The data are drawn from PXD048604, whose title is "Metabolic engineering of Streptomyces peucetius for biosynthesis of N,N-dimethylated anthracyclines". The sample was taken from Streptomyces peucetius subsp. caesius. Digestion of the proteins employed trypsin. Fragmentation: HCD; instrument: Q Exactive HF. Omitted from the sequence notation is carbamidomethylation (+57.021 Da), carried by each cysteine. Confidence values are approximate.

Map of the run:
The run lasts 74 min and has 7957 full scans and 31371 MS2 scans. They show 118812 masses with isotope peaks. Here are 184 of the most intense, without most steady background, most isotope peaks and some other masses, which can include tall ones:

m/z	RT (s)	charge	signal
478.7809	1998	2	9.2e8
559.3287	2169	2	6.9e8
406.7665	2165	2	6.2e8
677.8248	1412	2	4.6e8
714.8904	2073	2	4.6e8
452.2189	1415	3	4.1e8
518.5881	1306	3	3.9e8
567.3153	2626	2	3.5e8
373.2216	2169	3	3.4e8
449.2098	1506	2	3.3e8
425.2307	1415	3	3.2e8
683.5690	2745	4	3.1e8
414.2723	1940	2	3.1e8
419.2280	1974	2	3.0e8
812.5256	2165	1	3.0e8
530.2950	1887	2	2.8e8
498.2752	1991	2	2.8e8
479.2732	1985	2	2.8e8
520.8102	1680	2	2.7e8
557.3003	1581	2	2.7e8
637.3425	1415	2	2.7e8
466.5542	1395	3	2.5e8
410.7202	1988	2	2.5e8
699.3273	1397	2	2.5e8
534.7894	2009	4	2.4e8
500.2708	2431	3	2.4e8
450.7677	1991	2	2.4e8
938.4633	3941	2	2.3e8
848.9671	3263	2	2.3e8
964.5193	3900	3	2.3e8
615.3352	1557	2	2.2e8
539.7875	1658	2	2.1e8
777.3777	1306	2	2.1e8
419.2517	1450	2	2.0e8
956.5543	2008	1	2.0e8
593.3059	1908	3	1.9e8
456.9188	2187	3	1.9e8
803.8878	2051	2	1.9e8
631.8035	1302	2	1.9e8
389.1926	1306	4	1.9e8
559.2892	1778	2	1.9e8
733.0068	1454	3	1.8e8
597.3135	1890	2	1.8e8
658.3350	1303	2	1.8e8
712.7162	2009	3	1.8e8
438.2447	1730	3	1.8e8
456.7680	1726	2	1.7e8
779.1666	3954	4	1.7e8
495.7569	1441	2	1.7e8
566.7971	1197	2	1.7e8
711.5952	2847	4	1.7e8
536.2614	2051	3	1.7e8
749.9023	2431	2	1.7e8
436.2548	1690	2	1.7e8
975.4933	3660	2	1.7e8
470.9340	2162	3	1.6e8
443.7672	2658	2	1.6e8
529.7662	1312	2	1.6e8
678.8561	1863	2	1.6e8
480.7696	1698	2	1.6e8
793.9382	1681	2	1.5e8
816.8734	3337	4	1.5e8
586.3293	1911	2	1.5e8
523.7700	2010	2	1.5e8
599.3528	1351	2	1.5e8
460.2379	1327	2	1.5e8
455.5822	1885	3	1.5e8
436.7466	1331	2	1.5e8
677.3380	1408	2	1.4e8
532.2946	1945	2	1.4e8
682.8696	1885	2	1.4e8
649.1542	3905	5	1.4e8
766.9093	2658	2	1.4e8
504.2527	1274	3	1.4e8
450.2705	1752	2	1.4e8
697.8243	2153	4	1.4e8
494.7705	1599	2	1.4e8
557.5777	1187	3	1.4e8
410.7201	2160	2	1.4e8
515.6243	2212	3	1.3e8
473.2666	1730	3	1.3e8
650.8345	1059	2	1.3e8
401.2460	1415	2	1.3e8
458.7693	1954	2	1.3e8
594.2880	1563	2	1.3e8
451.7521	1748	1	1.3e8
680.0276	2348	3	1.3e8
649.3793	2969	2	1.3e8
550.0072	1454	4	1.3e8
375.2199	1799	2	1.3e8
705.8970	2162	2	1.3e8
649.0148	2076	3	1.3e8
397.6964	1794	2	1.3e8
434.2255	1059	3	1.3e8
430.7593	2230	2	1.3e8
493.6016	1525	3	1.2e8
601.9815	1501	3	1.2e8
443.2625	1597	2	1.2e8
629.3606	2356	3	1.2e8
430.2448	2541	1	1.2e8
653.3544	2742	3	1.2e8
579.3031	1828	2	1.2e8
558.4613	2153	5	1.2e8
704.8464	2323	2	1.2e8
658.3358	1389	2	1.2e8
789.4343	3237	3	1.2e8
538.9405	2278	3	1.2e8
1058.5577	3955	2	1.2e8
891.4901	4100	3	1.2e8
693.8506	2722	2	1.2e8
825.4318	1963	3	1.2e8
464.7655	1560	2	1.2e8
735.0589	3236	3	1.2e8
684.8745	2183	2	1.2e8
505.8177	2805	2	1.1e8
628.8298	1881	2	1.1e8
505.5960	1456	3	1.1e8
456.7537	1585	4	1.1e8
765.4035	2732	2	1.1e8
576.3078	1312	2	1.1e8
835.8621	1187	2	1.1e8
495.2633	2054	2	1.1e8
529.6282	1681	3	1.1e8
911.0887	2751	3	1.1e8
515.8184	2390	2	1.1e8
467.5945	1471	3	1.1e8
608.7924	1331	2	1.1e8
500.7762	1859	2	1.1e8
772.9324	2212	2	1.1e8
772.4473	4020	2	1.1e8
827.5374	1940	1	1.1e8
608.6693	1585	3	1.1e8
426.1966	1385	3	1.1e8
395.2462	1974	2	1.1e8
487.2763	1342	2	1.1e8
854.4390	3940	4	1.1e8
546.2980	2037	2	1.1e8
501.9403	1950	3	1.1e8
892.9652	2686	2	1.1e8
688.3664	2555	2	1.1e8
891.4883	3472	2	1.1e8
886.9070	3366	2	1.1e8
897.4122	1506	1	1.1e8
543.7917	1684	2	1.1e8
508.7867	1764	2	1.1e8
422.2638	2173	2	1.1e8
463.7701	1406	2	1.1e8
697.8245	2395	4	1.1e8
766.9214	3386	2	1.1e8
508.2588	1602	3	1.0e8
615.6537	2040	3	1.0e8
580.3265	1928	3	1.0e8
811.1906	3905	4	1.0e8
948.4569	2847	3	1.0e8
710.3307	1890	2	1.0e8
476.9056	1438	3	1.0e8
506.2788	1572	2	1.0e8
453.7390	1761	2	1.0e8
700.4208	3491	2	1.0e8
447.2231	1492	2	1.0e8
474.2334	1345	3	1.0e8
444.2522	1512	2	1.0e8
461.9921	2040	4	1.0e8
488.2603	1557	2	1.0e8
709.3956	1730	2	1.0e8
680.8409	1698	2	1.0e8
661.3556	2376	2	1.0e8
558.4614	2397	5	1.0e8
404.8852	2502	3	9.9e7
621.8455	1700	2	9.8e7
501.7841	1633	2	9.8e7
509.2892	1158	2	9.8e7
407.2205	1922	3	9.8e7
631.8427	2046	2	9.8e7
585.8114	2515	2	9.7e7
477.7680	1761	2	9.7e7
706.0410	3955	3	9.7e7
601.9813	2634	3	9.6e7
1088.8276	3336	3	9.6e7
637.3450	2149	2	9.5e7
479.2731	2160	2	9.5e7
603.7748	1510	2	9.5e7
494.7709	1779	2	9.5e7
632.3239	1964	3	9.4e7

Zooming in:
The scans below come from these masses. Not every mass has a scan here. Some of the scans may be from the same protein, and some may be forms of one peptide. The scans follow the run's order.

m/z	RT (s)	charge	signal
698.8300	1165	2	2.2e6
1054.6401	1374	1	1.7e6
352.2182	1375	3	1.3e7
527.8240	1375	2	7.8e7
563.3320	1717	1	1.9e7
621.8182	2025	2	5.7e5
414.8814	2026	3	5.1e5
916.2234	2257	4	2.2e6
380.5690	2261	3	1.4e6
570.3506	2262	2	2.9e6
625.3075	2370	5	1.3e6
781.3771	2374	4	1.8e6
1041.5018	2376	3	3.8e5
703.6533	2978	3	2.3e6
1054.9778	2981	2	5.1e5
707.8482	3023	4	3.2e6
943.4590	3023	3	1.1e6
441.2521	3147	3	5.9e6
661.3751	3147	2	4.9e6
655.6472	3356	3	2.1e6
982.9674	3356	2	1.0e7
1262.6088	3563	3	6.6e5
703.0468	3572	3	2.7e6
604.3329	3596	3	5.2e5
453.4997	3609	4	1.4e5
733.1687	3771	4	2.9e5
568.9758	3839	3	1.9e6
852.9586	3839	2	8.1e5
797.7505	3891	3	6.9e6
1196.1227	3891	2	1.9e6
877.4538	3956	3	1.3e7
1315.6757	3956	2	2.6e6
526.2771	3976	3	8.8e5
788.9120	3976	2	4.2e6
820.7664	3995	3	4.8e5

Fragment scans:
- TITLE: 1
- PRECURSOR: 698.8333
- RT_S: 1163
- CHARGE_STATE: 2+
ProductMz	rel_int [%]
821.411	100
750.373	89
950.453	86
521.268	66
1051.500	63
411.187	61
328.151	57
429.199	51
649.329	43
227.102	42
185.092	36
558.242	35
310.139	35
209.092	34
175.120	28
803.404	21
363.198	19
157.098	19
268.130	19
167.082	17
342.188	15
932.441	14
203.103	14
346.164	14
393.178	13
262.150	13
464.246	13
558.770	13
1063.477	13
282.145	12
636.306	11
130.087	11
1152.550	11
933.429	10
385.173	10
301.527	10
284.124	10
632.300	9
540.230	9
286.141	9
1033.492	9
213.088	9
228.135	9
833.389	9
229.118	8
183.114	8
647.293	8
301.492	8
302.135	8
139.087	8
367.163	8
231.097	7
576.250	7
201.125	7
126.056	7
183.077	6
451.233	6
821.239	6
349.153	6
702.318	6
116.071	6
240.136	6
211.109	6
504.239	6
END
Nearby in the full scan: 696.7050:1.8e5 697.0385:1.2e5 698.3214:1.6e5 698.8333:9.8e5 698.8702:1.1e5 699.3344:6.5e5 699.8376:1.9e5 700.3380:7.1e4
Interpretation: (ac)-TTTTEATQGTTSR
Estimated confidence: 0.99
Peaks accounted for: a1 at 116.071; y1 at 175.120; int(TT-H2O) at 185.092; int(TT) at 203.103; int(TE-H2O) at 213.088; b2-H2O at 227.102; int(TE) at 231.097; y2 at 262.150; int(TEA-H2O) at 284.124; int(TEA) at 302.135; b3-H2O at 328.151; b3 at 346.164; y3 at 363.198; b4-H2O at 429.199; y4 at 464.246; y5-NH3 at 504.239; y5 at 521.268; b5-H2O at 558.242; b5 at 576.250; y6-NH3 at 632.300; b6 at 647.293; y6 at 649.329; y7 at 750.373; y8-H2O at 803.404; y8 at 821.411; y9-H2O at 932.441; y9 at 950.453; y10-H2O at 1033.492; y10 at 1051.500; y11 at 1152.550

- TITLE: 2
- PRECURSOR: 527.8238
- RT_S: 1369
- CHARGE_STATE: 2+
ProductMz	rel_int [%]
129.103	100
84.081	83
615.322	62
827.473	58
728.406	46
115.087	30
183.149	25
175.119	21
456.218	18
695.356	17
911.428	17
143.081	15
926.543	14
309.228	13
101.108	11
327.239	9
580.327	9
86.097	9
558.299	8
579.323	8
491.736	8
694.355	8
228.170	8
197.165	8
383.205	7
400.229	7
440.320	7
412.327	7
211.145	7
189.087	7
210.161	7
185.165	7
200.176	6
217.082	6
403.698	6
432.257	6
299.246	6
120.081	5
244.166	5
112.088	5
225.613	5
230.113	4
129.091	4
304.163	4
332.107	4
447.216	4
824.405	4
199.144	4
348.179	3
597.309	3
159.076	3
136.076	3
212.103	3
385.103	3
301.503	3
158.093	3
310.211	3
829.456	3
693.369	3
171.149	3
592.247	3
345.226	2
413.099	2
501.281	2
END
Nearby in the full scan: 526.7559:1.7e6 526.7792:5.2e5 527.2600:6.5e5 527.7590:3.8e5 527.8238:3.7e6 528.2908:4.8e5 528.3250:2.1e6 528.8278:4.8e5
Interpretation: KVVLGGTPGAR
Estimated confidence: 0.99
Peaks accounted for: imm K-NH3 at 84.081; imm L/I at 86.097; a1 at 101.108; imm R-NH3 at 112.088; y1-NH3 at 158.093; int(GT) at 159.076; int(VV-CO) at 171.149; y1 at 175.119; int(VV) at 199.144; a2 at 200.176; b2-H2O at 210.161; b2-NH3 at 211.145; b2 at 228.170; a3 at 299.246; b3-H2O at 309.228; b3-NH3 at 310.211; b3 at 327.239; y4-NH3 at 383.205; y4 at 400.229; a4 at 412.327; b10-NH3²⁺ at 432.257; b4 at 440.320; y5 at 501.281; y6 at 558.299; y7-H2O at 597.309; y7 at 615.322; y8 at 728.406; y9 at 827.473; y10 at 926.543

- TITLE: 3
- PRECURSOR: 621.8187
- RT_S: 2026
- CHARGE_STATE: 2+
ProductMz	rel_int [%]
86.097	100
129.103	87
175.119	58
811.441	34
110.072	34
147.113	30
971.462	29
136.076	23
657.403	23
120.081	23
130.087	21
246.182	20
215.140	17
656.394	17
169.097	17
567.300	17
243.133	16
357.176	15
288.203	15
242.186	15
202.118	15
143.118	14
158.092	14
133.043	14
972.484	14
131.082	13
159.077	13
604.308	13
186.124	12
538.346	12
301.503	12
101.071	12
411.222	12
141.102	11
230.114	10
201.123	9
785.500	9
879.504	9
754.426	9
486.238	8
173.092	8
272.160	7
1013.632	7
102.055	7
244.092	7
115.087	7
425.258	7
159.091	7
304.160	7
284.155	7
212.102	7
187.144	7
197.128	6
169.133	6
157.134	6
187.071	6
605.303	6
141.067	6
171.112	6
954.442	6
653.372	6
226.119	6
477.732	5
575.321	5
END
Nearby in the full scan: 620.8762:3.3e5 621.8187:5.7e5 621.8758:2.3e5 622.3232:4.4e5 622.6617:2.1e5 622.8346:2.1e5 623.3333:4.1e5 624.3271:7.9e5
Interpretation: TGICGTDLHIR
Estimated confidence: 0.99
From: L-threonine 3-dehydrogenase (tdh, A0ABY6IK64)
Peaks accounted for: imm L/I at 86.097; imm H at 110.072; a2 at 131.082; imm C(cam) at 133.043; b2-H2O at 141.067; y1-NH3 at 158.092; b2 at 159.077; y1 at 175.119; b3 at 272.160; y2 at 288.203; y3 at 425.258; y8-NH3²⁺ at 477.732; y8²⁺ at 486.238; y4 at 538.346; y5 at 653.372; y6 at 754.426; y7 at 811.441; y8-NH3 at 954.442; y8 at 971.462

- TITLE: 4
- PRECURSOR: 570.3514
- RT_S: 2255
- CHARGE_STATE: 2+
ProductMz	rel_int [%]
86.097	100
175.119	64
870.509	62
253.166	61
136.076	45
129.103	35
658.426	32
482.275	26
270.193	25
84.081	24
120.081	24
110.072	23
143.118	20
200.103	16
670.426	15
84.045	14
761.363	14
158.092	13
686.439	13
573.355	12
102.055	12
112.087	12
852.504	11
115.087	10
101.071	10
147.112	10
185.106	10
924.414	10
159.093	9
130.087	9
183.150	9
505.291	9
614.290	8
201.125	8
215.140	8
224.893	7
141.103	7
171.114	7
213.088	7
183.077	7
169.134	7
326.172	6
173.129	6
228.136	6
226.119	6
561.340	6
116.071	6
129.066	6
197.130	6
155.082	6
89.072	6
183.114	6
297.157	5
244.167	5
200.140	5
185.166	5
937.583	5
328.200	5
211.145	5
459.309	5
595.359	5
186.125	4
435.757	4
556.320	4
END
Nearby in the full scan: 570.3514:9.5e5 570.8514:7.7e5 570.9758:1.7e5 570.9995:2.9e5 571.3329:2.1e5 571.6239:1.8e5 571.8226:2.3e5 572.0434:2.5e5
Interpretation: IRPDLVTGLR
Estimated confidence: 0.99
Peaks accounted for: imm L/I at 86.097; imm R-NH3 at 112.087; int(GL-CO) at 143.118; y1-NH3 at 158.092; int(GL) at 171.114; int(VT-CO) at 173.129; y1 at 175.119; int(VT-H2O) at 183.114; int(VT) at 201.125; int(PD) at 213.088; b2-NH3 at 253.166; b2 at 270.193; int(PDL) at 326.172; y3-NH3 at 328.200; y8²⁺ at 435.757; b4 at 482.275; y9-NH3²⁺ at 505.291; precursor-H2O²⁺ at 561.340; b5 at 595.359; y6 at 658.426; b8 at 852.504; y8 at 870.509

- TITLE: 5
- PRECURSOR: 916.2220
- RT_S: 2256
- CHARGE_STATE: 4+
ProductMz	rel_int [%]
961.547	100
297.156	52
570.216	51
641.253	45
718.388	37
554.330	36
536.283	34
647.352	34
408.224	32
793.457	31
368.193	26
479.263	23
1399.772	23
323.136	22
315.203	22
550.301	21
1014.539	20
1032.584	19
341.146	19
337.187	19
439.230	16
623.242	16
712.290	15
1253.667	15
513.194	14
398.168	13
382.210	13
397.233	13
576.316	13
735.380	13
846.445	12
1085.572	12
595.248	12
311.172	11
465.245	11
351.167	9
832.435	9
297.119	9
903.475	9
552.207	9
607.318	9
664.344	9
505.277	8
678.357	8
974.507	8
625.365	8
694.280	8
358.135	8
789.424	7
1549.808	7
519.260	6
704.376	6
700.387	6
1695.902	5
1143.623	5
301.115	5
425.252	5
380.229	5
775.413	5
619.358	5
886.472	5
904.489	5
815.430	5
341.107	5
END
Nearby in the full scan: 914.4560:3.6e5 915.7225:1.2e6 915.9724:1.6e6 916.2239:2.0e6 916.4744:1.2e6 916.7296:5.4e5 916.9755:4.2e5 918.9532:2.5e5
Interpretation: unknown

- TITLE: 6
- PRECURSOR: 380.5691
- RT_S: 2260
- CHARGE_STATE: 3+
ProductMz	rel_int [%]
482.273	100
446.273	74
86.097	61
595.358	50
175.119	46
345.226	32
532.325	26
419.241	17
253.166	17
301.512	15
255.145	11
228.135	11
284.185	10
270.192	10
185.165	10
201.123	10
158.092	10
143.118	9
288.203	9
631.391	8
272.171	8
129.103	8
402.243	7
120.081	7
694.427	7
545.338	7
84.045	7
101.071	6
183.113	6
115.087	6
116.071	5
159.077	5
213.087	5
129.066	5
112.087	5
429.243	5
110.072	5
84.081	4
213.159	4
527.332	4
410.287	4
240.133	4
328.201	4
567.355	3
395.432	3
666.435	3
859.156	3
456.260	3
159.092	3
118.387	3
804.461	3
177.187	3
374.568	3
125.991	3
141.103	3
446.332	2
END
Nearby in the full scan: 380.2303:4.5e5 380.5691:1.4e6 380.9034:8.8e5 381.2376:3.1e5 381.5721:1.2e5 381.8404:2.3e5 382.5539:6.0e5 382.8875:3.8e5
The same neutral mass as scan 4, at another charge and at about the same time. Shared peaks include scan 4's b2, b4, b5 and y1.
Interpretation: IRPDLVTGLR
Estimated confidence: 0.99
Peaks accounted for: imm L/I at 86.097; imm R-NH3 at 112.087; y1-NH3 at 158.092; int(TG) at 159.077; y1 at 175.119; int(VT-H2O) at 183.113; int(LV-CO) at 185.165; int(VT) at 201.123; int(PD) at 213.087; int(LV) at 213.159; b2-NH3 at 253.166; b2 at 270.192; y2 at 288.203; y3-NH3 at 328.201; y3 at 345.226; precursor-H2O³⁺ at 374.568; y4-NH3 at 429.243; y4 at 446.273; b4 at 482.273; y5-H2O at 527.332; y5 at 545.338; b5 at 595.358; a6 at 666.435; b6 at 694.427
Likely also present: GAVLFPR [z=2] - b2 at 129.066; b3 at 228.135; y2 at 272.171; y3 at 419.241; y4 at 532.325; y5 at 631.391

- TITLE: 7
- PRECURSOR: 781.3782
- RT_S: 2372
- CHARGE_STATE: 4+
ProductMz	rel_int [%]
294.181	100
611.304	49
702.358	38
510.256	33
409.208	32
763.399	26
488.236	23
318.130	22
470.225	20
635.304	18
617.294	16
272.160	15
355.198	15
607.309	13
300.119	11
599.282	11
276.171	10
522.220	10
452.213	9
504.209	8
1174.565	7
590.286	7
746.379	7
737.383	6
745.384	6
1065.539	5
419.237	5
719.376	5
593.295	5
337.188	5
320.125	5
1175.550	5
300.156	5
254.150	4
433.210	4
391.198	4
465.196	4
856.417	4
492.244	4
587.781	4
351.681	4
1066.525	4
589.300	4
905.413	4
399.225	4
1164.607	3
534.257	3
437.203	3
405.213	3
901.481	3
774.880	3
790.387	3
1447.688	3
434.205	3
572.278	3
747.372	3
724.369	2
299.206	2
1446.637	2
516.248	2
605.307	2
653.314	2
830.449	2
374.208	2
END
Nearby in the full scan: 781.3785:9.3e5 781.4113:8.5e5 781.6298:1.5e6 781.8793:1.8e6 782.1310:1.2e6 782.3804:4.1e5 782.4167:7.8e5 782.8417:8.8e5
Interpretation: KAVAQGGEDFGDAAEKTAAMGTDAKPGEFPR
Estimated confidence: 0.90
Peaks accounted for: b3 at 299.206; y6²⁺ at 351.681; y3 at 419.237; y5 at 605.307; y12²⁺ at 653.314; y6 at 702.358; b8-NH3 at 724.369; y15²⁺ at 774.880; y7 at 830.449; b9 at 856.417; y8 at 901.481; y11 at 1174.565; b12 at 1175.550; b15 at 1446.637; y14 at 1447.688

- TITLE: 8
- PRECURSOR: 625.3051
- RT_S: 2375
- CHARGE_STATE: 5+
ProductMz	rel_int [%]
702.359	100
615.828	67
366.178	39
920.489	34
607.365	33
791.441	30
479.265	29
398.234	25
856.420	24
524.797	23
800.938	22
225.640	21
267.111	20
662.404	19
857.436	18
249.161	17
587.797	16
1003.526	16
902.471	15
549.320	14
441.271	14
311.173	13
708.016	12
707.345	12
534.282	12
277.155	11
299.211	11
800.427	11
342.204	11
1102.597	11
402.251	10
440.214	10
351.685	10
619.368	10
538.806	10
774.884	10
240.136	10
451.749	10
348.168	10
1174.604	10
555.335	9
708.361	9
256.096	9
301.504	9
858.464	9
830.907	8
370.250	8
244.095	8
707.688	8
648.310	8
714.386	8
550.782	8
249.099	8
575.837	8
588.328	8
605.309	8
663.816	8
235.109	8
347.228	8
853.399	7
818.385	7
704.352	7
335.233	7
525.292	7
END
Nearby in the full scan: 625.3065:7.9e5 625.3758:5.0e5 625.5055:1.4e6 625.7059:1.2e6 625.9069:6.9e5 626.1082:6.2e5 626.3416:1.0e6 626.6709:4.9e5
The same neutral mass as scan 7, in a different charge state and at about the same time. Recurring here: scan 7's b3, b9, y5, y6, y6²⁺ and y15²⁺.
Interpretation: KAVAQGGEDFGDAAEKTAAMGTDAKPGEFPR
Estimated confidence: 0.90
Peaks accounted for: int(GGE) at 244.095; b3 at 299.211; y6²⁺ at 351.685; b4 at 370.250; y10-NH3²⁺ at 550.782; b6 at 555.335; y11²⁺ at 587.797; y5 at 605.309; y6 at 702.359; y21³⁺ at 707.345; y15²⁺ at 774.884; b9 at 856.420; y11 at 1174.604

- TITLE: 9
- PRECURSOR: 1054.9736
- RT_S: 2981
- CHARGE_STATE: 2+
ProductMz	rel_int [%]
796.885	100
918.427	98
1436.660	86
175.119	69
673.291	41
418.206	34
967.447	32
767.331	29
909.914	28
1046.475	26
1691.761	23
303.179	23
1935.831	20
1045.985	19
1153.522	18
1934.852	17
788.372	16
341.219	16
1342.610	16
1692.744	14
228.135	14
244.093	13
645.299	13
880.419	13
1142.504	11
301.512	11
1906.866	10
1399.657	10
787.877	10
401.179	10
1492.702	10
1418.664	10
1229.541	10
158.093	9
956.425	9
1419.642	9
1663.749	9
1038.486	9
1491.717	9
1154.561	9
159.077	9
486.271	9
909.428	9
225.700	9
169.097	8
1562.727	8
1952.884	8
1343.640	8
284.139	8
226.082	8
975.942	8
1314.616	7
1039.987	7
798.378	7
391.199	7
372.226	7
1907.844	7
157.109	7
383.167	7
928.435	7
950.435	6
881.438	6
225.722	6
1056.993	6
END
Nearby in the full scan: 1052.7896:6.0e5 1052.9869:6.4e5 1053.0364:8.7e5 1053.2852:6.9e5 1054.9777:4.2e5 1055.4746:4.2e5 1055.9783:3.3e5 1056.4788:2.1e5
Interpretation: SADQDRPWWSIGYENER
Estimated confidence: 0.99
Peaks accounted for: y1-H2O at 157.109; y1-NH3 at 158.093; b2 at 159.077; y1 at 175.119; int(DQ) at 244.093; int(PW) at 284.139; y3-NH3 at 401.179; y3 at 418.206; a6 at 645.299; b6 at 673.291; y6 at 767.331; y12-H2O²⁺ at 787.877; y12-NH3²⁺ at 788.372; y12²⁺ at 796.885; y7 at 880.419; y14-H2O²⁺ at 909.428; y14-NH3²⁺ at 909.914; y14²⁺ at 918.427; a8 at 928.435; y8-NH3 at 950.435; b8 at 956.425; y8 at 967.447; y15²⁺ at 975.942; precursor-H2O²⁺ at 1045.985; precursor-NH3²⁺ at 1046.475; b9 at 1142.504; y9 at 1153.522; b10 at 1229.541; a11 at 1314.616; b11 at 1342.610; b12 at 1399.657; y11-H2O at 1418.664; y11-NH3 at 1419.642; y11 at 1436.660; a14 at 1663.749; b14 at 1691.761; b16 at 1934.852

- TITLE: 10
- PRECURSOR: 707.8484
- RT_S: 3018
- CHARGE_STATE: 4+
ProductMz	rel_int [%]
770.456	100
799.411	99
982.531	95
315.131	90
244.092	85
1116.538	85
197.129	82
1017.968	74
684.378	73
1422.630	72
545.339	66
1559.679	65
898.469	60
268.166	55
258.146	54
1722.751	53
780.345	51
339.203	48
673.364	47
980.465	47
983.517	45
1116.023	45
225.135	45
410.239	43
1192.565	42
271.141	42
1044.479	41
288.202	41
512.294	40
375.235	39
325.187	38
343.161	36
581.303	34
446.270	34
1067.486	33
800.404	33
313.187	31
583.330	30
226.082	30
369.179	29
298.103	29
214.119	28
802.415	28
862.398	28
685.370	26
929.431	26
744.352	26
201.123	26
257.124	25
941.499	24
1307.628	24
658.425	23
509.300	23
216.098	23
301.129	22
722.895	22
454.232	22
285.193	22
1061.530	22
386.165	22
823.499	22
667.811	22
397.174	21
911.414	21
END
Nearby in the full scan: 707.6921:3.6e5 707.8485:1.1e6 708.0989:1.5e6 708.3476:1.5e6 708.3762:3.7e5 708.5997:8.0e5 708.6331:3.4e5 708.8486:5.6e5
Interpretation: LAANEVPVAAAVYHDDMYVDTAHSLR
Estimated confidence: 0.99
Peaks accounted for: int(AAA) at 214.119; int(AAN) at 257.124; int(PVA) at 268.166; y2 at 288.202; int(VAAA) at 313.187; int(ANE) at 315.131; int(PVAA) at 339.203; int(NEV) at 343.161; y3 at 375.235; int(AANE) at 386.165; int(PVAAA) at 410.239; y4 at 512.294; b6-NH3 at 581.303; y5 at 583.330; y6 at 684.378; y20³⁺ at 744.352; y13²⁺ at 780.345; y7 at 799.411; y8 at 898.469; y15²⁺ at 911.414; y18²⁺ at 1017.968; y9 at 1061.530; y19²⁺ at 1067.486; y20²⁺ at 1116.023; y10 at 1192.565; y11 at 1307.628; y12 at 1422.630; y13 at 1559.679; y14 at 1722.751

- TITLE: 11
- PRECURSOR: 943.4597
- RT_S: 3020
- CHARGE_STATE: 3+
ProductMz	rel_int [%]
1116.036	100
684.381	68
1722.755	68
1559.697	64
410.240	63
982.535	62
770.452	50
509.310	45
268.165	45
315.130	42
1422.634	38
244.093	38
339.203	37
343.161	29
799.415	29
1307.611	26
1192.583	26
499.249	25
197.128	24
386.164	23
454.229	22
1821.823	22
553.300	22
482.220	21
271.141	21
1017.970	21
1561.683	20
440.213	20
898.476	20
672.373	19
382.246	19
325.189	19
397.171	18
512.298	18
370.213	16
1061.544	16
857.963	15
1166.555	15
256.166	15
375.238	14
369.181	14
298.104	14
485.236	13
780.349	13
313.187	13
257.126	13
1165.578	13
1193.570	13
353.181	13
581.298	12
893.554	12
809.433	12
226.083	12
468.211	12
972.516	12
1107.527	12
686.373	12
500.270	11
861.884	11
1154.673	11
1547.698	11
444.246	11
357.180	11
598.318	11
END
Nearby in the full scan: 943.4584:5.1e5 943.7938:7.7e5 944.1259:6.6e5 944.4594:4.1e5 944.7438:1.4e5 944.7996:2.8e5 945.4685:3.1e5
The same neutral mass as scan 10, at another charge and at about the same time. The peaks in common include that scan's y10, y11, y12, y13, y13²⁺, y14, y18²⁺ and y20²⁺.
Interpretation: LAANEVPVAAAVYHDDMYVDTAHSLR
Estimated confidence: 0.99
Peaks accounted for: int(VP) at 197.128; int(NE-H2O) at 226.083; int(NE) at 244.093; b3 at 256.166; int(AAN) at 257.126; int(PVA) at 268.165; int(VAAA) at 313.187; int(ANE) at 315.130; int(PVAA) at 339.203; int(NEV) at 343.161; b4-NH3 at 353.181; b4 at 370.213; y3 at 375.238; int(PVAAA) at 410.240; int(NEVP) at 440.213; b5-NH3 at 482.220; b5 at 499.249; int(PVAAAV) at 509.310; y4 at 512.298; b6-NH3 at 581.298; b6 at 598.318; y6 at 684.381; y13²⁺ at 780.349; y7 at 799.415; y14²⁺ at 861.884; y8 at 898.476; y18²⁺ at 1017.970; y9 at 1061.544; y20-NH3²⁺ at 1107.527; y20²⁺ at 1116.036; y21²⁺ at 1165.578; y10 at 1192.583; y11 at 1307.611; y12 at 1422.634; y13 at 1559.697; y14 at 1722.755; y15 at 1821.823

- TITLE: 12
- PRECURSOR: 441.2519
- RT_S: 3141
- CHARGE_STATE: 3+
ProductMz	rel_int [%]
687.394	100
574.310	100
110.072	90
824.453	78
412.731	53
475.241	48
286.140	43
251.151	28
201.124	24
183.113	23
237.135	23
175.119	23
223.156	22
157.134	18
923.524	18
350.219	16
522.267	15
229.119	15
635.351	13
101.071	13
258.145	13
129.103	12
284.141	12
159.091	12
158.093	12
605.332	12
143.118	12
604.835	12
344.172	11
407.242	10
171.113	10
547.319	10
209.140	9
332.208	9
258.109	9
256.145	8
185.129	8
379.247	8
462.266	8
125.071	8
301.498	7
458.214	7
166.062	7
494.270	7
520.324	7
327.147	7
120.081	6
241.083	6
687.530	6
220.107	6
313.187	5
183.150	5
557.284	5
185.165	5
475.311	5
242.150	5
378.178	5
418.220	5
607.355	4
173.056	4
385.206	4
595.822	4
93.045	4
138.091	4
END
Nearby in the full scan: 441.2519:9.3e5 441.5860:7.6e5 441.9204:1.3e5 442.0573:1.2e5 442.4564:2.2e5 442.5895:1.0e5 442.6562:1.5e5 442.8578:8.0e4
Interpretation: IDGLVHLVGGWR
Estimated confidence: 0.99
From: SDR family NAD(P)-dependent oxidoreductase (OGH68_04265, A0ABY6I1P9)
Peaks accounted for: imm H at 110.072; int(GL-CO) at 143.118; y1-NH3 at 158.093; imm W at 159.091; int(GL) at 171.113; int(DG) at 173.056; y1 at 175.119; a2 at 201.124; int(VH-CO) at 209.140; int(HL-CO) at 223.156; b2 at 229.119; int(VH) at 237.135; int(HL) at 251.151; a3 at 258.145; b3 at 286.140; y2-NH3 at 344.172; int(LVH) at 350.219; int(DGLV) at 385.206; int(GLVH) at 407.242; y7²⁺ at 412.731; y3 at 418.220; y4-NH3 at 458.214; y8²⁺ at 462.266; y4 at 475.241; y10²⁺ at 547.319; y5-NH3 at 557.284; y5 at 574.310; y11-H2O²⁺ at 595.822; y11²⁺ at 604.835; y11²⁺+i at 605.332; a6 at 607.355; b6 at 635.351; y6 at 687.394; y7 at 824.453; y8 at 923.524

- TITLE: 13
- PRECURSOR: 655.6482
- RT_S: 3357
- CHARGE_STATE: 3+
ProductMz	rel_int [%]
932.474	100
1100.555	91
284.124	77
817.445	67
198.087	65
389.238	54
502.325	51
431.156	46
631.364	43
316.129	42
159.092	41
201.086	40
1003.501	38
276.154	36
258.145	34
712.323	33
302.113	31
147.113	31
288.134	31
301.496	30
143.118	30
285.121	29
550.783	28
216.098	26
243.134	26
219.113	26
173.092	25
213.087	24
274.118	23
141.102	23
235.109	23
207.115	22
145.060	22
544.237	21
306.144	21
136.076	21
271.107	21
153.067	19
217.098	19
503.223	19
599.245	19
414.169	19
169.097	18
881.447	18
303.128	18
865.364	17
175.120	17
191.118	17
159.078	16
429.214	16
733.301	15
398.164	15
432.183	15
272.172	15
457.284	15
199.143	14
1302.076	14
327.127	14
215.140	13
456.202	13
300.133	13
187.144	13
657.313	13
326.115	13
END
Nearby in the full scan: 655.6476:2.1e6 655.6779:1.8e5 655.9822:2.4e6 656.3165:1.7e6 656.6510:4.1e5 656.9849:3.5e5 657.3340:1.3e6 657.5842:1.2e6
Interpretation: GSASFAETNPADWELLEK
Estimated confidence: 0.99
From: SDR family NAD(P)-dependent oxidoreductase (OGH68_04265, A0ABY6I1P9)
Peaks accounted for: int(PA-CO) at 141.102; b2 at 145.060; y1 at 147.113; int(SA) at 159.078; imm W at 159.092; int(PA) at 169.097; int(AE-CO) at 173.092; int(FA-CO) at 191.118; b3-H2O at 198.087; int(AE) at 201.086; int(EL-CO) at 215.140; b3 at 216.098; int(SF-H2O) at 217.098; int(FA) at 219.113; int(SF) at 235.109; int(EL) at 243.134; y2-H2O at 258.145; int(DW-CO) at 274.118; y2 at 276.154; int(PAD) at 284.124; b4-H2O at 285.121; int(WE-CO) at 288.134; int(DW) at 302.113; b4 at 303.128; int(ASF) at 306.144; int(WE) at 316.129; y3 at 389.238; int(NPAD) at 398.164; int(WEL) at 429.214; int(DWE) at 431.156; b5-H2O at 432.183; y4 at 502.325; b6-H2O at 503.223; int(DWEL) at 544.237; y9²⁺ at 550.783; int(PADWE) at 599.245; y5 at 631.364; int(PADWEL) at 712.323; b8-H2O at 733.301; y6 at 817.445; b9 at 865.364; y7 at 932.474; y8 at 1003.501; y9 at 1100.555

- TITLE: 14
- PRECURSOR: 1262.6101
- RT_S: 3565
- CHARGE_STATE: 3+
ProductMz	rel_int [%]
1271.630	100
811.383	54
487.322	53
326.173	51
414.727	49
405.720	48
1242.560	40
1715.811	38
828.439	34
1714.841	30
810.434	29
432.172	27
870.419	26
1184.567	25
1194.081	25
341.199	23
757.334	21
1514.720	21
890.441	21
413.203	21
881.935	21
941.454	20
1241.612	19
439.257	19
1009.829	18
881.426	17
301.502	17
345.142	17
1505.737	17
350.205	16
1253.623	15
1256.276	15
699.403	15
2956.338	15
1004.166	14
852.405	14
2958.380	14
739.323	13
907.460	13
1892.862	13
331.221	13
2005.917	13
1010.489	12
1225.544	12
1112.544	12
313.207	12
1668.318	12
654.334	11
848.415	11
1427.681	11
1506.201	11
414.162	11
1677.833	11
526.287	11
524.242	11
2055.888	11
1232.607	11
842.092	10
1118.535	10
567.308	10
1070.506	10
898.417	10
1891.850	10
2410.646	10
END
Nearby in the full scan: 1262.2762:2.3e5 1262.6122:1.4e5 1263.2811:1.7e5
Interpretation: SEQSPLDLAEGDPFGPHNLPYGVFTTADEPDRRR as its M+2 isotope
Estimated confidence: 0.90
Peaks accounted for: y2-H2O at 313.207; int(PLD) at 326.173; y2 at 331.221; y5-H2O²⁺ at 341.199; b3 at 345.142; y5²⁺ at 350.205; y6-H2O²⁺ at 405.720; int(SPLD) at 413.203; b4-H2O at 414.162; y6²⁺ at 414.727; b4 at 432.172; int(PLDL) at 439.257; y3 at 487.322; y5 at 699.403; b7-H2O at 739.323; b7 at 757.334; y6-H2O at 810.434; y6 at 828.439; b8-H2O at 852.405; b8 at 870.419; y15-H2O²⁺ at 881.426; y15-NH3²⁺ at 881.935; y15²⁺ at 890.441; b9 at 941.454; b10 at 1070.506; y19-NH3²⁺ at 1112.544; b12-NH3 at 1225.544; b12 at 1242.560; precursor-NH3³⁺ at 1256.276; y22²⁺ at 1271.630; y27-NH3²⁺ at 1505.737; y30-NH3²⁺ at 1668.318; b18 at 1891.850; b18+i at 1892.862; b28 at 2956.338

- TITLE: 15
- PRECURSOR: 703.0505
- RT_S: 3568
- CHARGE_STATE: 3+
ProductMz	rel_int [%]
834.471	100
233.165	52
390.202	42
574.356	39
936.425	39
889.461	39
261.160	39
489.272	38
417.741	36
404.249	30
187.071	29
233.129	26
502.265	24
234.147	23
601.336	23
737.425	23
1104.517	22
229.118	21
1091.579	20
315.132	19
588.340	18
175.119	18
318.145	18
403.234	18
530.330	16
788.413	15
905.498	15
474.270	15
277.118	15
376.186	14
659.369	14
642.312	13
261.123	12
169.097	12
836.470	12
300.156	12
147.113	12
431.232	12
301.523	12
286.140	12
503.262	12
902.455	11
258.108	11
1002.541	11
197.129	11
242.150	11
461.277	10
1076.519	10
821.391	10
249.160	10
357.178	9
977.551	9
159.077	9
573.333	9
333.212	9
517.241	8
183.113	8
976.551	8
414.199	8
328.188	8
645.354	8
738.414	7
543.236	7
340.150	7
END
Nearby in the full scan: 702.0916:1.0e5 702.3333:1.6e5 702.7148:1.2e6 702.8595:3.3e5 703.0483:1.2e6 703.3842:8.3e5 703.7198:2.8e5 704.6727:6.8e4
Interpretation: LFEVVGEQIDAAPYGIAVSK as its M+1 isotope
Estimated confidence: 0.55
Other contenders: LFEVVGQQIDAAPYGIAVSK as its M+2 isotope (0.30)
Peaks accounted for (top candidate): y1 at 147.113; int(GE-CO) at 159.077; int(AP) at 169.097; int(GE) at 187.071; int(EV) at 229.118; int(PY-CO) at 233.129; a2 at 233.165; y2 at 234.147; int(QI) at 242.150; int(EQ) at 258.108; int(PY) at 261.123; b2 at 261.160; int(FE) at 277.118; int(VGE) at 286.140; int(IDA) at 300.156; int(GEQ) at 315.132; int(PYG) at 318.145; int(EVV) at 328.188; y3 at 333.212; int(QID) at 357.178; int(FEV) at 376.186; b3 at 390.202; y4 at 404.249; int(VGEQ) at 414.199; y8²⁺ at 417.741; int(PYGI) at 431.232; a4 at 461.277; b4 at 489.272; int(PYGIA) at 502.265; y6 at 574.356; b5 at 588.340; int(PYGIAV) at 601.336; b6 at 645.354; y7 at 737.425; y8 at 834.471; b8 at 902.455; y9 at 905.498; y10 at 976.551; y10+i at 977.551; y11 at 1091.579

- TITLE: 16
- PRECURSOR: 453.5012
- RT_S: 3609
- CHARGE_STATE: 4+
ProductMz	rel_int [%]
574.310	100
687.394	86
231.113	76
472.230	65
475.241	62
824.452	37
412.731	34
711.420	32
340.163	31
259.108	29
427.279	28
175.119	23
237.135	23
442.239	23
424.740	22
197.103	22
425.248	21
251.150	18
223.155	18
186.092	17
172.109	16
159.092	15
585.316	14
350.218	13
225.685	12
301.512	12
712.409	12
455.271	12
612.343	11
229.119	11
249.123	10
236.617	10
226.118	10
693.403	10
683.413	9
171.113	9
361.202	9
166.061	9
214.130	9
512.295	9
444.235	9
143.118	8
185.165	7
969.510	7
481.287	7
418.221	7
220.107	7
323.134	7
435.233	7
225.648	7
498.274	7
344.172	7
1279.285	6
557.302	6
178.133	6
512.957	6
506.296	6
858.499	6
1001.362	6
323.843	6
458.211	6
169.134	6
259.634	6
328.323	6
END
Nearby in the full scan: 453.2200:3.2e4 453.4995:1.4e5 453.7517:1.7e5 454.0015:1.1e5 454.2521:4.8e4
Against scan 12, this peptide measures about 489.24 Da heavier. The peaks in common include that scan's y1, y3, y4, y5, y6, y7 and y7²⁺.
Interpretation: EFGRIDGLVHLVGGWR
Estimated confidence: 0.99
From: SDR family NAD(P)-dependent oxidoreductase (OGH68_04265, A0ABY6I1P9)
Peaks accounted for: int(GL-CO) at 143.118; imm W at 159.092; int(GL) at 171.113; y1 at 175.119; int(GR) at 214.130; int(HL-CO) at 223.155; int(ID) at 229.119; b4-H2O²⁺ at 236.617; int(VH) at 237.135; a2 at 249.123; int(HL) at 251.150; b2-H2O at 259.108; y2-NH3 at 344.172; int(LVH) at 350.218; y2 at 361.202; y7²⁺ at 412.731; y3 at 418.221; int(GRID) at 442.239; y4-NH3 at 458.211; b4-H2O at 472.230; y4 at 475.241; y14³⁺ at 512.295; y5 at 574.310; b5-H2O at 585.316; y6 at 687.394; y7 at 824.452; b9-H2O at 969.510

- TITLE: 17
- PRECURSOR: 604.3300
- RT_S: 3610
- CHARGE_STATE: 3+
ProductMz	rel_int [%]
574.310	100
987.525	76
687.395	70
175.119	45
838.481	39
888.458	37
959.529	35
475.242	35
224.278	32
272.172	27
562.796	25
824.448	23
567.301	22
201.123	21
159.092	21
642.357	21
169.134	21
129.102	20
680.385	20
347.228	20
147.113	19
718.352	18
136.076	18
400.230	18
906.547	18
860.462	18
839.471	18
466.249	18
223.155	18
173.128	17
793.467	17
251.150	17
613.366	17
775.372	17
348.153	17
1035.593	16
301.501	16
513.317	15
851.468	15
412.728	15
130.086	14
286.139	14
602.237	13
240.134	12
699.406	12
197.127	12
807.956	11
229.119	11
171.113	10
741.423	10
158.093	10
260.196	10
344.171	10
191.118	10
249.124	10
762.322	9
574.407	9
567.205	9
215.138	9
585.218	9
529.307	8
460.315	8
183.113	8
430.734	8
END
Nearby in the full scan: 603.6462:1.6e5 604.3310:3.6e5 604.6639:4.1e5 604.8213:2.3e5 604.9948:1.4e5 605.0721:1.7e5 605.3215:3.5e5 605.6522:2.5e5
Same neutral mass as scan 16, at another charge and at about the same time. Shared peaks include that scan's y1, y4, y5, y6, y7 and y7²⁺.
Interpretation: EFGRIDGLVHLVGGWR
Estimated confidence: 0.99
From: SDR family NAD(P)-dependent oxidoreductase (OGH68_04265, A0ABY6I1P9)
Peaks accounted for: y1-NH3 at 158.093; imm W at 159.092; y1 at 175.119; a2 at 249.124; int(IDG) at 286.139; y2-NH3 at 344.171; y7²⁺ at 412.728; y4 at 475.242; b10²⁺ at 562.796; y5 at 574.310; y6 at 687.395; b6 at 718.352; b7 at 775.372; y7 at 824.448; a8 at 860.462; b8 at 888.458; a9 at 959.529; b9 at 987.525

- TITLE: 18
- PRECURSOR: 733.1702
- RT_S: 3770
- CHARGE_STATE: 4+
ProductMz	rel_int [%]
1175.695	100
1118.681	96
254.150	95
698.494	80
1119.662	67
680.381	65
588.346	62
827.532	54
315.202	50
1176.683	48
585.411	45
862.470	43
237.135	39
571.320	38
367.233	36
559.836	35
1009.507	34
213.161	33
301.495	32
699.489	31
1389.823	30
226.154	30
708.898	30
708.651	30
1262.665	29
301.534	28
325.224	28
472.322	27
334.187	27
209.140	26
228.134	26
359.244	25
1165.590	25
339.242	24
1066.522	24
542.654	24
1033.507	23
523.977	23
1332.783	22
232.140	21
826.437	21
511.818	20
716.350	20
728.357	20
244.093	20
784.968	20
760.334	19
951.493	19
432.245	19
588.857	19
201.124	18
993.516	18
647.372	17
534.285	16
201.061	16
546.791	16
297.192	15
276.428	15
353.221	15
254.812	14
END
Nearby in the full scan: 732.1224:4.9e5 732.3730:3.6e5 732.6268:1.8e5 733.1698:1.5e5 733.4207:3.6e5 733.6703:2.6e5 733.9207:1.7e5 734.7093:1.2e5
Interpretation: no confident match

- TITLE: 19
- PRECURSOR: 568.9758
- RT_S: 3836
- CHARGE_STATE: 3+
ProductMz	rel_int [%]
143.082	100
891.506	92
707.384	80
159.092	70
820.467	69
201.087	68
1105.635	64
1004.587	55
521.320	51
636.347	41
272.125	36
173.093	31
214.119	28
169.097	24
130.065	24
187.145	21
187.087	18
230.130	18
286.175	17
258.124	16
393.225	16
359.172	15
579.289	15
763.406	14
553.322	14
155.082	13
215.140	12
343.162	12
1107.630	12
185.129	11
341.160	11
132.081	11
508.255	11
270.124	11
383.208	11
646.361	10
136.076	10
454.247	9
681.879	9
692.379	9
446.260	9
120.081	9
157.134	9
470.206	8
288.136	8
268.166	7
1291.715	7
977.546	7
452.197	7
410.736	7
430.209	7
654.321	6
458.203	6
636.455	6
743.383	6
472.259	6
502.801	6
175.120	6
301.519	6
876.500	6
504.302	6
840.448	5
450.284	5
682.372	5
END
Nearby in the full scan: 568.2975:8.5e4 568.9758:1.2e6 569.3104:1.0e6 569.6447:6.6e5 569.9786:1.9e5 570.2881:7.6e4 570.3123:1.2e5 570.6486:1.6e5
Interpretation: AAAEAWTLALADAFRK
Estimated confidence: 0.99
From: SDR family NAD(P)-dependent oxidoreductase (OGH68_04265, A0ABY6I1P9)
Peaks accounted for: imm F at 120.081; b2 at 143.082; int(LA-CO) at 157.134; imm W at 159.092; int(AE-CO) at 173.093; int(LA) at 185.129; int(TL-CO) at 187.145; int(AE) at 201.087; b3 at 214.119; int(TL) at 215.140; int(AW-CO) at 230.130; int(AW) at 258.124; int(TLA-H2O) at 268.166; int(WT-H2O) at 270.124; int(AAE) at 272.125; int(TLA) at 286.175; int(WT) at 288.136; int(AWT-H2O) at 341.160; b4 at 343.162; int(AWT) at 359.172; y7²⁺ at 410.736; y8²⁺ at 446.260; y3 at 450.284; int(AEAW) at 458.203; int(AWTL) at 472.259; y9²⁺ at 502.801; y4 at 521.320; y10²⁺ at 553.322; y5 at 636.347; y11²⁺ at 646.361; y12²⁺ at 681.879; y6 at 707.384; y7 at 820.467; y8 at 891.506; y9 at 1004.587; y10 at 1105.635; y11 at 1291.715

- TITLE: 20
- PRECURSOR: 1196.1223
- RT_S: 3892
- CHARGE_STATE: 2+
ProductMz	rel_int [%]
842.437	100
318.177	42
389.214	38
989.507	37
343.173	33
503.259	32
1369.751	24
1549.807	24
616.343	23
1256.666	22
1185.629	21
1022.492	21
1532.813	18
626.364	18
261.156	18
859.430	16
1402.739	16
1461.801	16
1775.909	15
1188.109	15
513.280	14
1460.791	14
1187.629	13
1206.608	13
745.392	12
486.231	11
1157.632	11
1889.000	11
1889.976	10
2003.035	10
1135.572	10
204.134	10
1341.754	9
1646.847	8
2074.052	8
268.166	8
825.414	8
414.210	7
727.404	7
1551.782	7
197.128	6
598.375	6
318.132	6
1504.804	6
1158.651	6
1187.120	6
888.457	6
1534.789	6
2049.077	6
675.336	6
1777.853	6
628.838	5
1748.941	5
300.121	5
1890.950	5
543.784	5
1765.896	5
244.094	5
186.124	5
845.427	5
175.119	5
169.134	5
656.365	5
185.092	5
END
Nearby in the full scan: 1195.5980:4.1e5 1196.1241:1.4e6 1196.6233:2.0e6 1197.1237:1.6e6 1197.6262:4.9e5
Interpretation: RADAVITDFPVALYNELNAGGGK
Estimated confidence: 0.99
From: ABC transporter substrate-binding protein (OGH68_24620, A0ABY6IDS4)
Peaks accounted for: int(PV-CO) at 169.134; y2-H2O at 186.124; int(PV) at 197.128; y2 at 204.134; int(NE) at 244.094; y3 at 261.156; int(PVA) at 268.166; y4 at 318.177; b3 at 343.173; y5 at 389.214; b4 at 414.210; y6-NH3 at 486.231; y6 at 503.259; b5 at 513.280; y7 at 616.343; b6 at 626.364; b12²⁺ at 628.838; b7 at 727.404; y8 at 745.392; b8-NH3 at 825.414; b8 at 842.437; y9 at 859.430; b16²⁺ at 888.457; b9 at 989.507; y10 at 1022.492; y11 at 1135.572; a11 at 1157.632; b11 at 1185.629; precursor-H2O²⁺ at 1187.120; precursor-H2O²⁺+i at 1187.629; y12 at 1206.608; b12 at 1256.666; a13 at 1341.754; b13 at 1369.751; y14 at 1402.739; b14 at 1532.813; y15 at 1549.807; b15 at 1646.847; y17 at 1765.896; b16 at 1775.909; b17 at 1889.000; b18 at 2003.035; y20 at 2049.077; b19 at 2074.052

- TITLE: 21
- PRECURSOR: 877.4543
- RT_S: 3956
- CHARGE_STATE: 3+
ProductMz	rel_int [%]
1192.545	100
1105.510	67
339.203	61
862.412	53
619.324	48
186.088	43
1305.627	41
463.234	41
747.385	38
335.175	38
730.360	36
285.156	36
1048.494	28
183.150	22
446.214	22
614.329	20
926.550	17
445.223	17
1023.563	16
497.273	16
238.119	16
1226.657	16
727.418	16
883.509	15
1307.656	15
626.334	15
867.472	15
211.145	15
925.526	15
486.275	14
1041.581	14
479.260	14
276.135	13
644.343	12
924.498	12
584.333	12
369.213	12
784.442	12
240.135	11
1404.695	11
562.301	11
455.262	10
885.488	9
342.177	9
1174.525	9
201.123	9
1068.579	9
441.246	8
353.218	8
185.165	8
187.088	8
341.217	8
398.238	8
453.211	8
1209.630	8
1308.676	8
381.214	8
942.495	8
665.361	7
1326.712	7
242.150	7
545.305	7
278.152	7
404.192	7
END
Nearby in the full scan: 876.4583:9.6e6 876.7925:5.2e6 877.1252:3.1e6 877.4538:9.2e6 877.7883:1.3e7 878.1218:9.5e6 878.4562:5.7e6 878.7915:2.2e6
Interpretation: GTPLQFQLGVGQVISGWDQGVQGMK
Estimated confidence: 0.99
Peaks accounted for: int(PL-CO) at 183.150; int(GQ) at 186.088; int(IS) at 201.123; int(PL) at 211.145; b3-H2O at 238.119; int(LQ) at 242.150; int(QF) at 276.135; y2 at 278.152; int(VGQ) at 285.156; y3 at 335.175; int(PLQ) at 339.203; a4 at 341.217; int(GVGQ) at 342.177; b4 at 369.213; int(QLGV) at 398.238; int(QFQ) at 404.192; y4-H2O at 445.223; y4-NH3 at 446.214; y4 at 463.234; b5-H2O at 479.260; int(PLQF) at 486.275; b5 at 497.273; y5 at 562.301; int(PLQFQ) at 614.329; y6 at 619.324; b6-H2O at 626.334; b6 at 644.343; int(PLQFQL) at 727.418; y7-NH3 at 730.360; y7 at 747.385; y8 at 862.412; b8-H2O at 867.472; b8 at 885.488; b9-H2O at 924.498; b9 at 942.495; b10-H2O at 1023.563; b10 at 1041.581; y9 at 1048.494; y10 at 1105.510; y11-H2O at 1174.525; y11 at 1192.545; b12-NH3 at 1209.630; b12 at 1226.657; y12 at 1305.627; y13 at 1404.695

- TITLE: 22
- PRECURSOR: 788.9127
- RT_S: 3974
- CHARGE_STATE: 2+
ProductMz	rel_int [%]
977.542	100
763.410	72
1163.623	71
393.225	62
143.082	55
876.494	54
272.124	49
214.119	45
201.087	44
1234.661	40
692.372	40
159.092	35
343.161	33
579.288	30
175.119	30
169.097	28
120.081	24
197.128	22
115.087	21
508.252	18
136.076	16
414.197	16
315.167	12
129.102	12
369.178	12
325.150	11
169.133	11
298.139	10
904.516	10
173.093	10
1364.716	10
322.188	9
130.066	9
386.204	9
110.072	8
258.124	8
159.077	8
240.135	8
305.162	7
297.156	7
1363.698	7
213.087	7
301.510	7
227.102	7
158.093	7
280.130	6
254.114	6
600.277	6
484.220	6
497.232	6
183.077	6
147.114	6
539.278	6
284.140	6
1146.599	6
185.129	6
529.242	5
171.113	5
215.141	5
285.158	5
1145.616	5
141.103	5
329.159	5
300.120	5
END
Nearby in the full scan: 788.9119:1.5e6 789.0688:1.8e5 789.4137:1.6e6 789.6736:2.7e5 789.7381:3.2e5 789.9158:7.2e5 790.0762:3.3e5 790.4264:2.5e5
Compared with scan 19, the neutral mass is about 128.09 Da lighter. Shared peaks include that scan's b2, b3 and b4. Shifted by that mass: that scan's y3 to 322.188 (y2 here), y4 to 393.225 (y3 here), y5 to 508.252 (y4 here), y6 to 579.288 (y5 here), y7 to 692.372 (y6 here).
Interpretation: AAAEAWTLALADAFR
Estimated confidence: 0.99
From: SDR family NAD(P)-dependent oxidoreductase (OGH68_04265, A0ABY6I1P9)
Peaks accounted for: a2 at 115.087; imm F at 120.081; b2 at 143.082; y1-NH3 at 158.093; imm W at 159.092; int(AE-CO) at 173.093; y1 at 175.119; int(AE-H2O) at 183.077; int(LA) at 185.129; int(TL-H2O) at 197.128; int(AE) at 201.087; b3 at 214.119; int(TL) at 215.141; int(AAE-H2O) at 254.114; int(AW) at 258.124; int(AAE) at 272.124; y2-NH3 at 305.162; a4 at 315.167; y2 at 322.188; b4-H2O at 325.150; b4 at 343.161; a5 at 386.204; y3 at 393.225; b5 at 414.197; y4 at 508.252; y5 at 579.288; b6 at 600.277; y6 at 692.372; y7 at 763.410; y8 at 876.494; y9 at 977.542; y10-H2O at 1145.616; y10-NH3 at 1146.599; y10 at 1163.623; y11 at 1234.661; y12 at 1363.698

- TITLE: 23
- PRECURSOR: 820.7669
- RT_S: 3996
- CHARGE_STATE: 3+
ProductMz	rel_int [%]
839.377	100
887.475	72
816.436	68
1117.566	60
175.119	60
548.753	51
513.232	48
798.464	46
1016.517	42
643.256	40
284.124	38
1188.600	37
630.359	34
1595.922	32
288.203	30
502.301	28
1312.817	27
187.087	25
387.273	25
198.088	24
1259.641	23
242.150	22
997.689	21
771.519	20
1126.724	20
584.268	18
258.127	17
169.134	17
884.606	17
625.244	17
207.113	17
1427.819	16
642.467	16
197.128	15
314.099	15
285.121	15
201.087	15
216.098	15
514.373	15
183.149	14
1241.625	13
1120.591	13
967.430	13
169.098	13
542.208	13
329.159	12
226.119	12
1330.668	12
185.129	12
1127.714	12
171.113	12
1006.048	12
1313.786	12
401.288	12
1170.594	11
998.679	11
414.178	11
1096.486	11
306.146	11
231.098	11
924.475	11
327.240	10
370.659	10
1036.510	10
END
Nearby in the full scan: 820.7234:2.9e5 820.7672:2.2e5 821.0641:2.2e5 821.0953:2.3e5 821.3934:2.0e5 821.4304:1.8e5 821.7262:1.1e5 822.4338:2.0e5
Against scan 13, the neutral mass is about 495.36 Da heavier. Recurring here: scan 13's b3. Moved by the same mass: scan 13's y1 to 642.467 (y5 here), y4 to 997.689 (y8 here), y5 to 1126.724 (y9 here), y7 to 1427.819 (y11 here), y9 to 1595.922 (y13 here).
Interpretation: GSASFAETNPADWELLEKLLIR
Estimated confidence: 0.99
From: SDR family NAD(P)-dependent oxidoreductase (OGH68_04265, A0ABY6I1P9)
Peaks accounted for: y1 at 175.119; b3-H2O at 198.088; b3 at 216.098; int(PAD) at 284.124; b4-H2O at 285.121; y2 at 288.203; int(ASF) at 306.146; y3 at 401.288; y4 at 514.373; y5 at 642.467; y13²⁺ at 798.464; y8 at 997.689; y17²⁺ at 1006.048; y9 at 1126.724; y11 at 1427.819; y13 at 1595.922

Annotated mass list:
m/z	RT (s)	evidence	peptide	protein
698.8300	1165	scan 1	(ac)-TTTTEATQGTTSR	-
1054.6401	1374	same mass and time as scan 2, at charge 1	KVVLGGTPGAR	-
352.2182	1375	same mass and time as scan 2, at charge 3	KVVLGGTPGAR	-
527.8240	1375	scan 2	KVVLGGTPGAR	-
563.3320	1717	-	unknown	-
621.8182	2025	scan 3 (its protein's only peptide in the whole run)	TGICGTDLHIR	tdh (rests on one peptide)
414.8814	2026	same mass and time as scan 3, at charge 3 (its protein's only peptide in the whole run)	TGICGTDLHIR	tdh (rests on one peptide)
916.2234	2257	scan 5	unknown	-
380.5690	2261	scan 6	IRPDLVTGLR	-
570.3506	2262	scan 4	IRPDLVTGLR	-
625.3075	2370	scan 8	KAVAQGGEDFGDAAEKTAAMGTDAKPGEFPR	-
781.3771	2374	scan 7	KAVAQGGEDFGDAAEKTAAMGTDAKPGEFPR	-
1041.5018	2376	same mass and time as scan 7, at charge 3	KAVAQGGEDFGDAAEKTAAMGTDAKPGEFPR	-
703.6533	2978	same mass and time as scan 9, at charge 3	SADQDRPWWSIGYENER	-
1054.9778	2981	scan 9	SADQDRPWWSIGYENER	-
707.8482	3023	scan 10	LAANEVPVAAAVYHDDMYVDTAHSLR	-
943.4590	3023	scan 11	LAANEVPVAAAVYHDDMYVDTAHSLR	-
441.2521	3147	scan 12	IDGLVHLVGGWR	SDR family NAD(P)-dependent oxidoreductase (A0ABY6I1P9)
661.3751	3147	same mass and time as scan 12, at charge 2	IDGLVHLVGGWR	SDR family NAD(P)-dependent oxidoreductase (A0ABY6I1P9)
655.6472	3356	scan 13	GSASFAETNPADWELLEK	SDR family NAD(P)-dependent oxidoreductase (A0ABY6I1P9)
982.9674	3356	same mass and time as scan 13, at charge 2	GSASFAETNPADWELLEK	SDR family NAD(P)-dependent oxidoreductase (A0ABY6I1P9)
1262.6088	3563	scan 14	SEQSPLDLAEGDPFGPHNLPYGVFTTADEPDRRR as its M+2 isotope	-
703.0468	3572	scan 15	LFEVVGEQIDAAPYGIAVSK as its M+1 isotope (uncertain)	-
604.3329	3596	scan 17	EFGRIDGLVHLVGGWR	SDR family NAD(P)-dependent oxidoreductase (A0ABY6I1P9)
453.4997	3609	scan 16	EFGRIDGLVHLVGGWR	SDR family NAD(P)-dependent oxidoreductase (A0ABY6I1P9)
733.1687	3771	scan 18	unknown	-
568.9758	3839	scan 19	AAAEAWTLALADAFRK	SDR family NAD(P)-dependent oxidoreductase (A0ABY6I1P9)
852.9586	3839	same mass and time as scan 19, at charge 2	AAAEAWTLALADAFRK	SDR family NAD(P)-dependent oxidoreductase (A0ABY6I1P9)
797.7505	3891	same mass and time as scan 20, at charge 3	RADAVITDFPVALYNELNAGGGK	ABC transporter substrate-binding protein (A0ABY6IDS4)
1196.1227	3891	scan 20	RADAVITDFPVALYNELNAGGGK	ABC transporter substrate-binding protein (A0ABY6IDS4)
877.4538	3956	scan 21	GTPLQFQLGVGQVISGWDQGVQGMK	-
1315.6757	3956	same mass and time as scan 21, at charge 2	GTPLQFQLGVGQVISGWDQGVQGMK	-
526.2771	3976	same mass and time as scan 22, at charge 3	AAAEAWTLALADAFR	SDR family NAD(P)-dependent oxidoreductase (A0ABY6I1P9)
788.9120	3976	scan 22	AAAEAWTLALADAFR	SDR family NAD(P)-dependent oxidoreductase (A0ABY6I1P9)
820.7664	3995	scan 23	GSASFAETNPADWELLEKLLIR	SDR family NAD(P)-dependent oxidoreductase (A0ABY6I1P9)

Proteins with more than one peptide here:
- Scans 12, 13, 16, 17, 19, 22 and 23: 6 peptides of SDR family NAD(P)-dependent oxidoreductase (OGH68_04265, A0ABY6I1P9). These scans cover residues 87-124 and 168-183 of its 251 residues.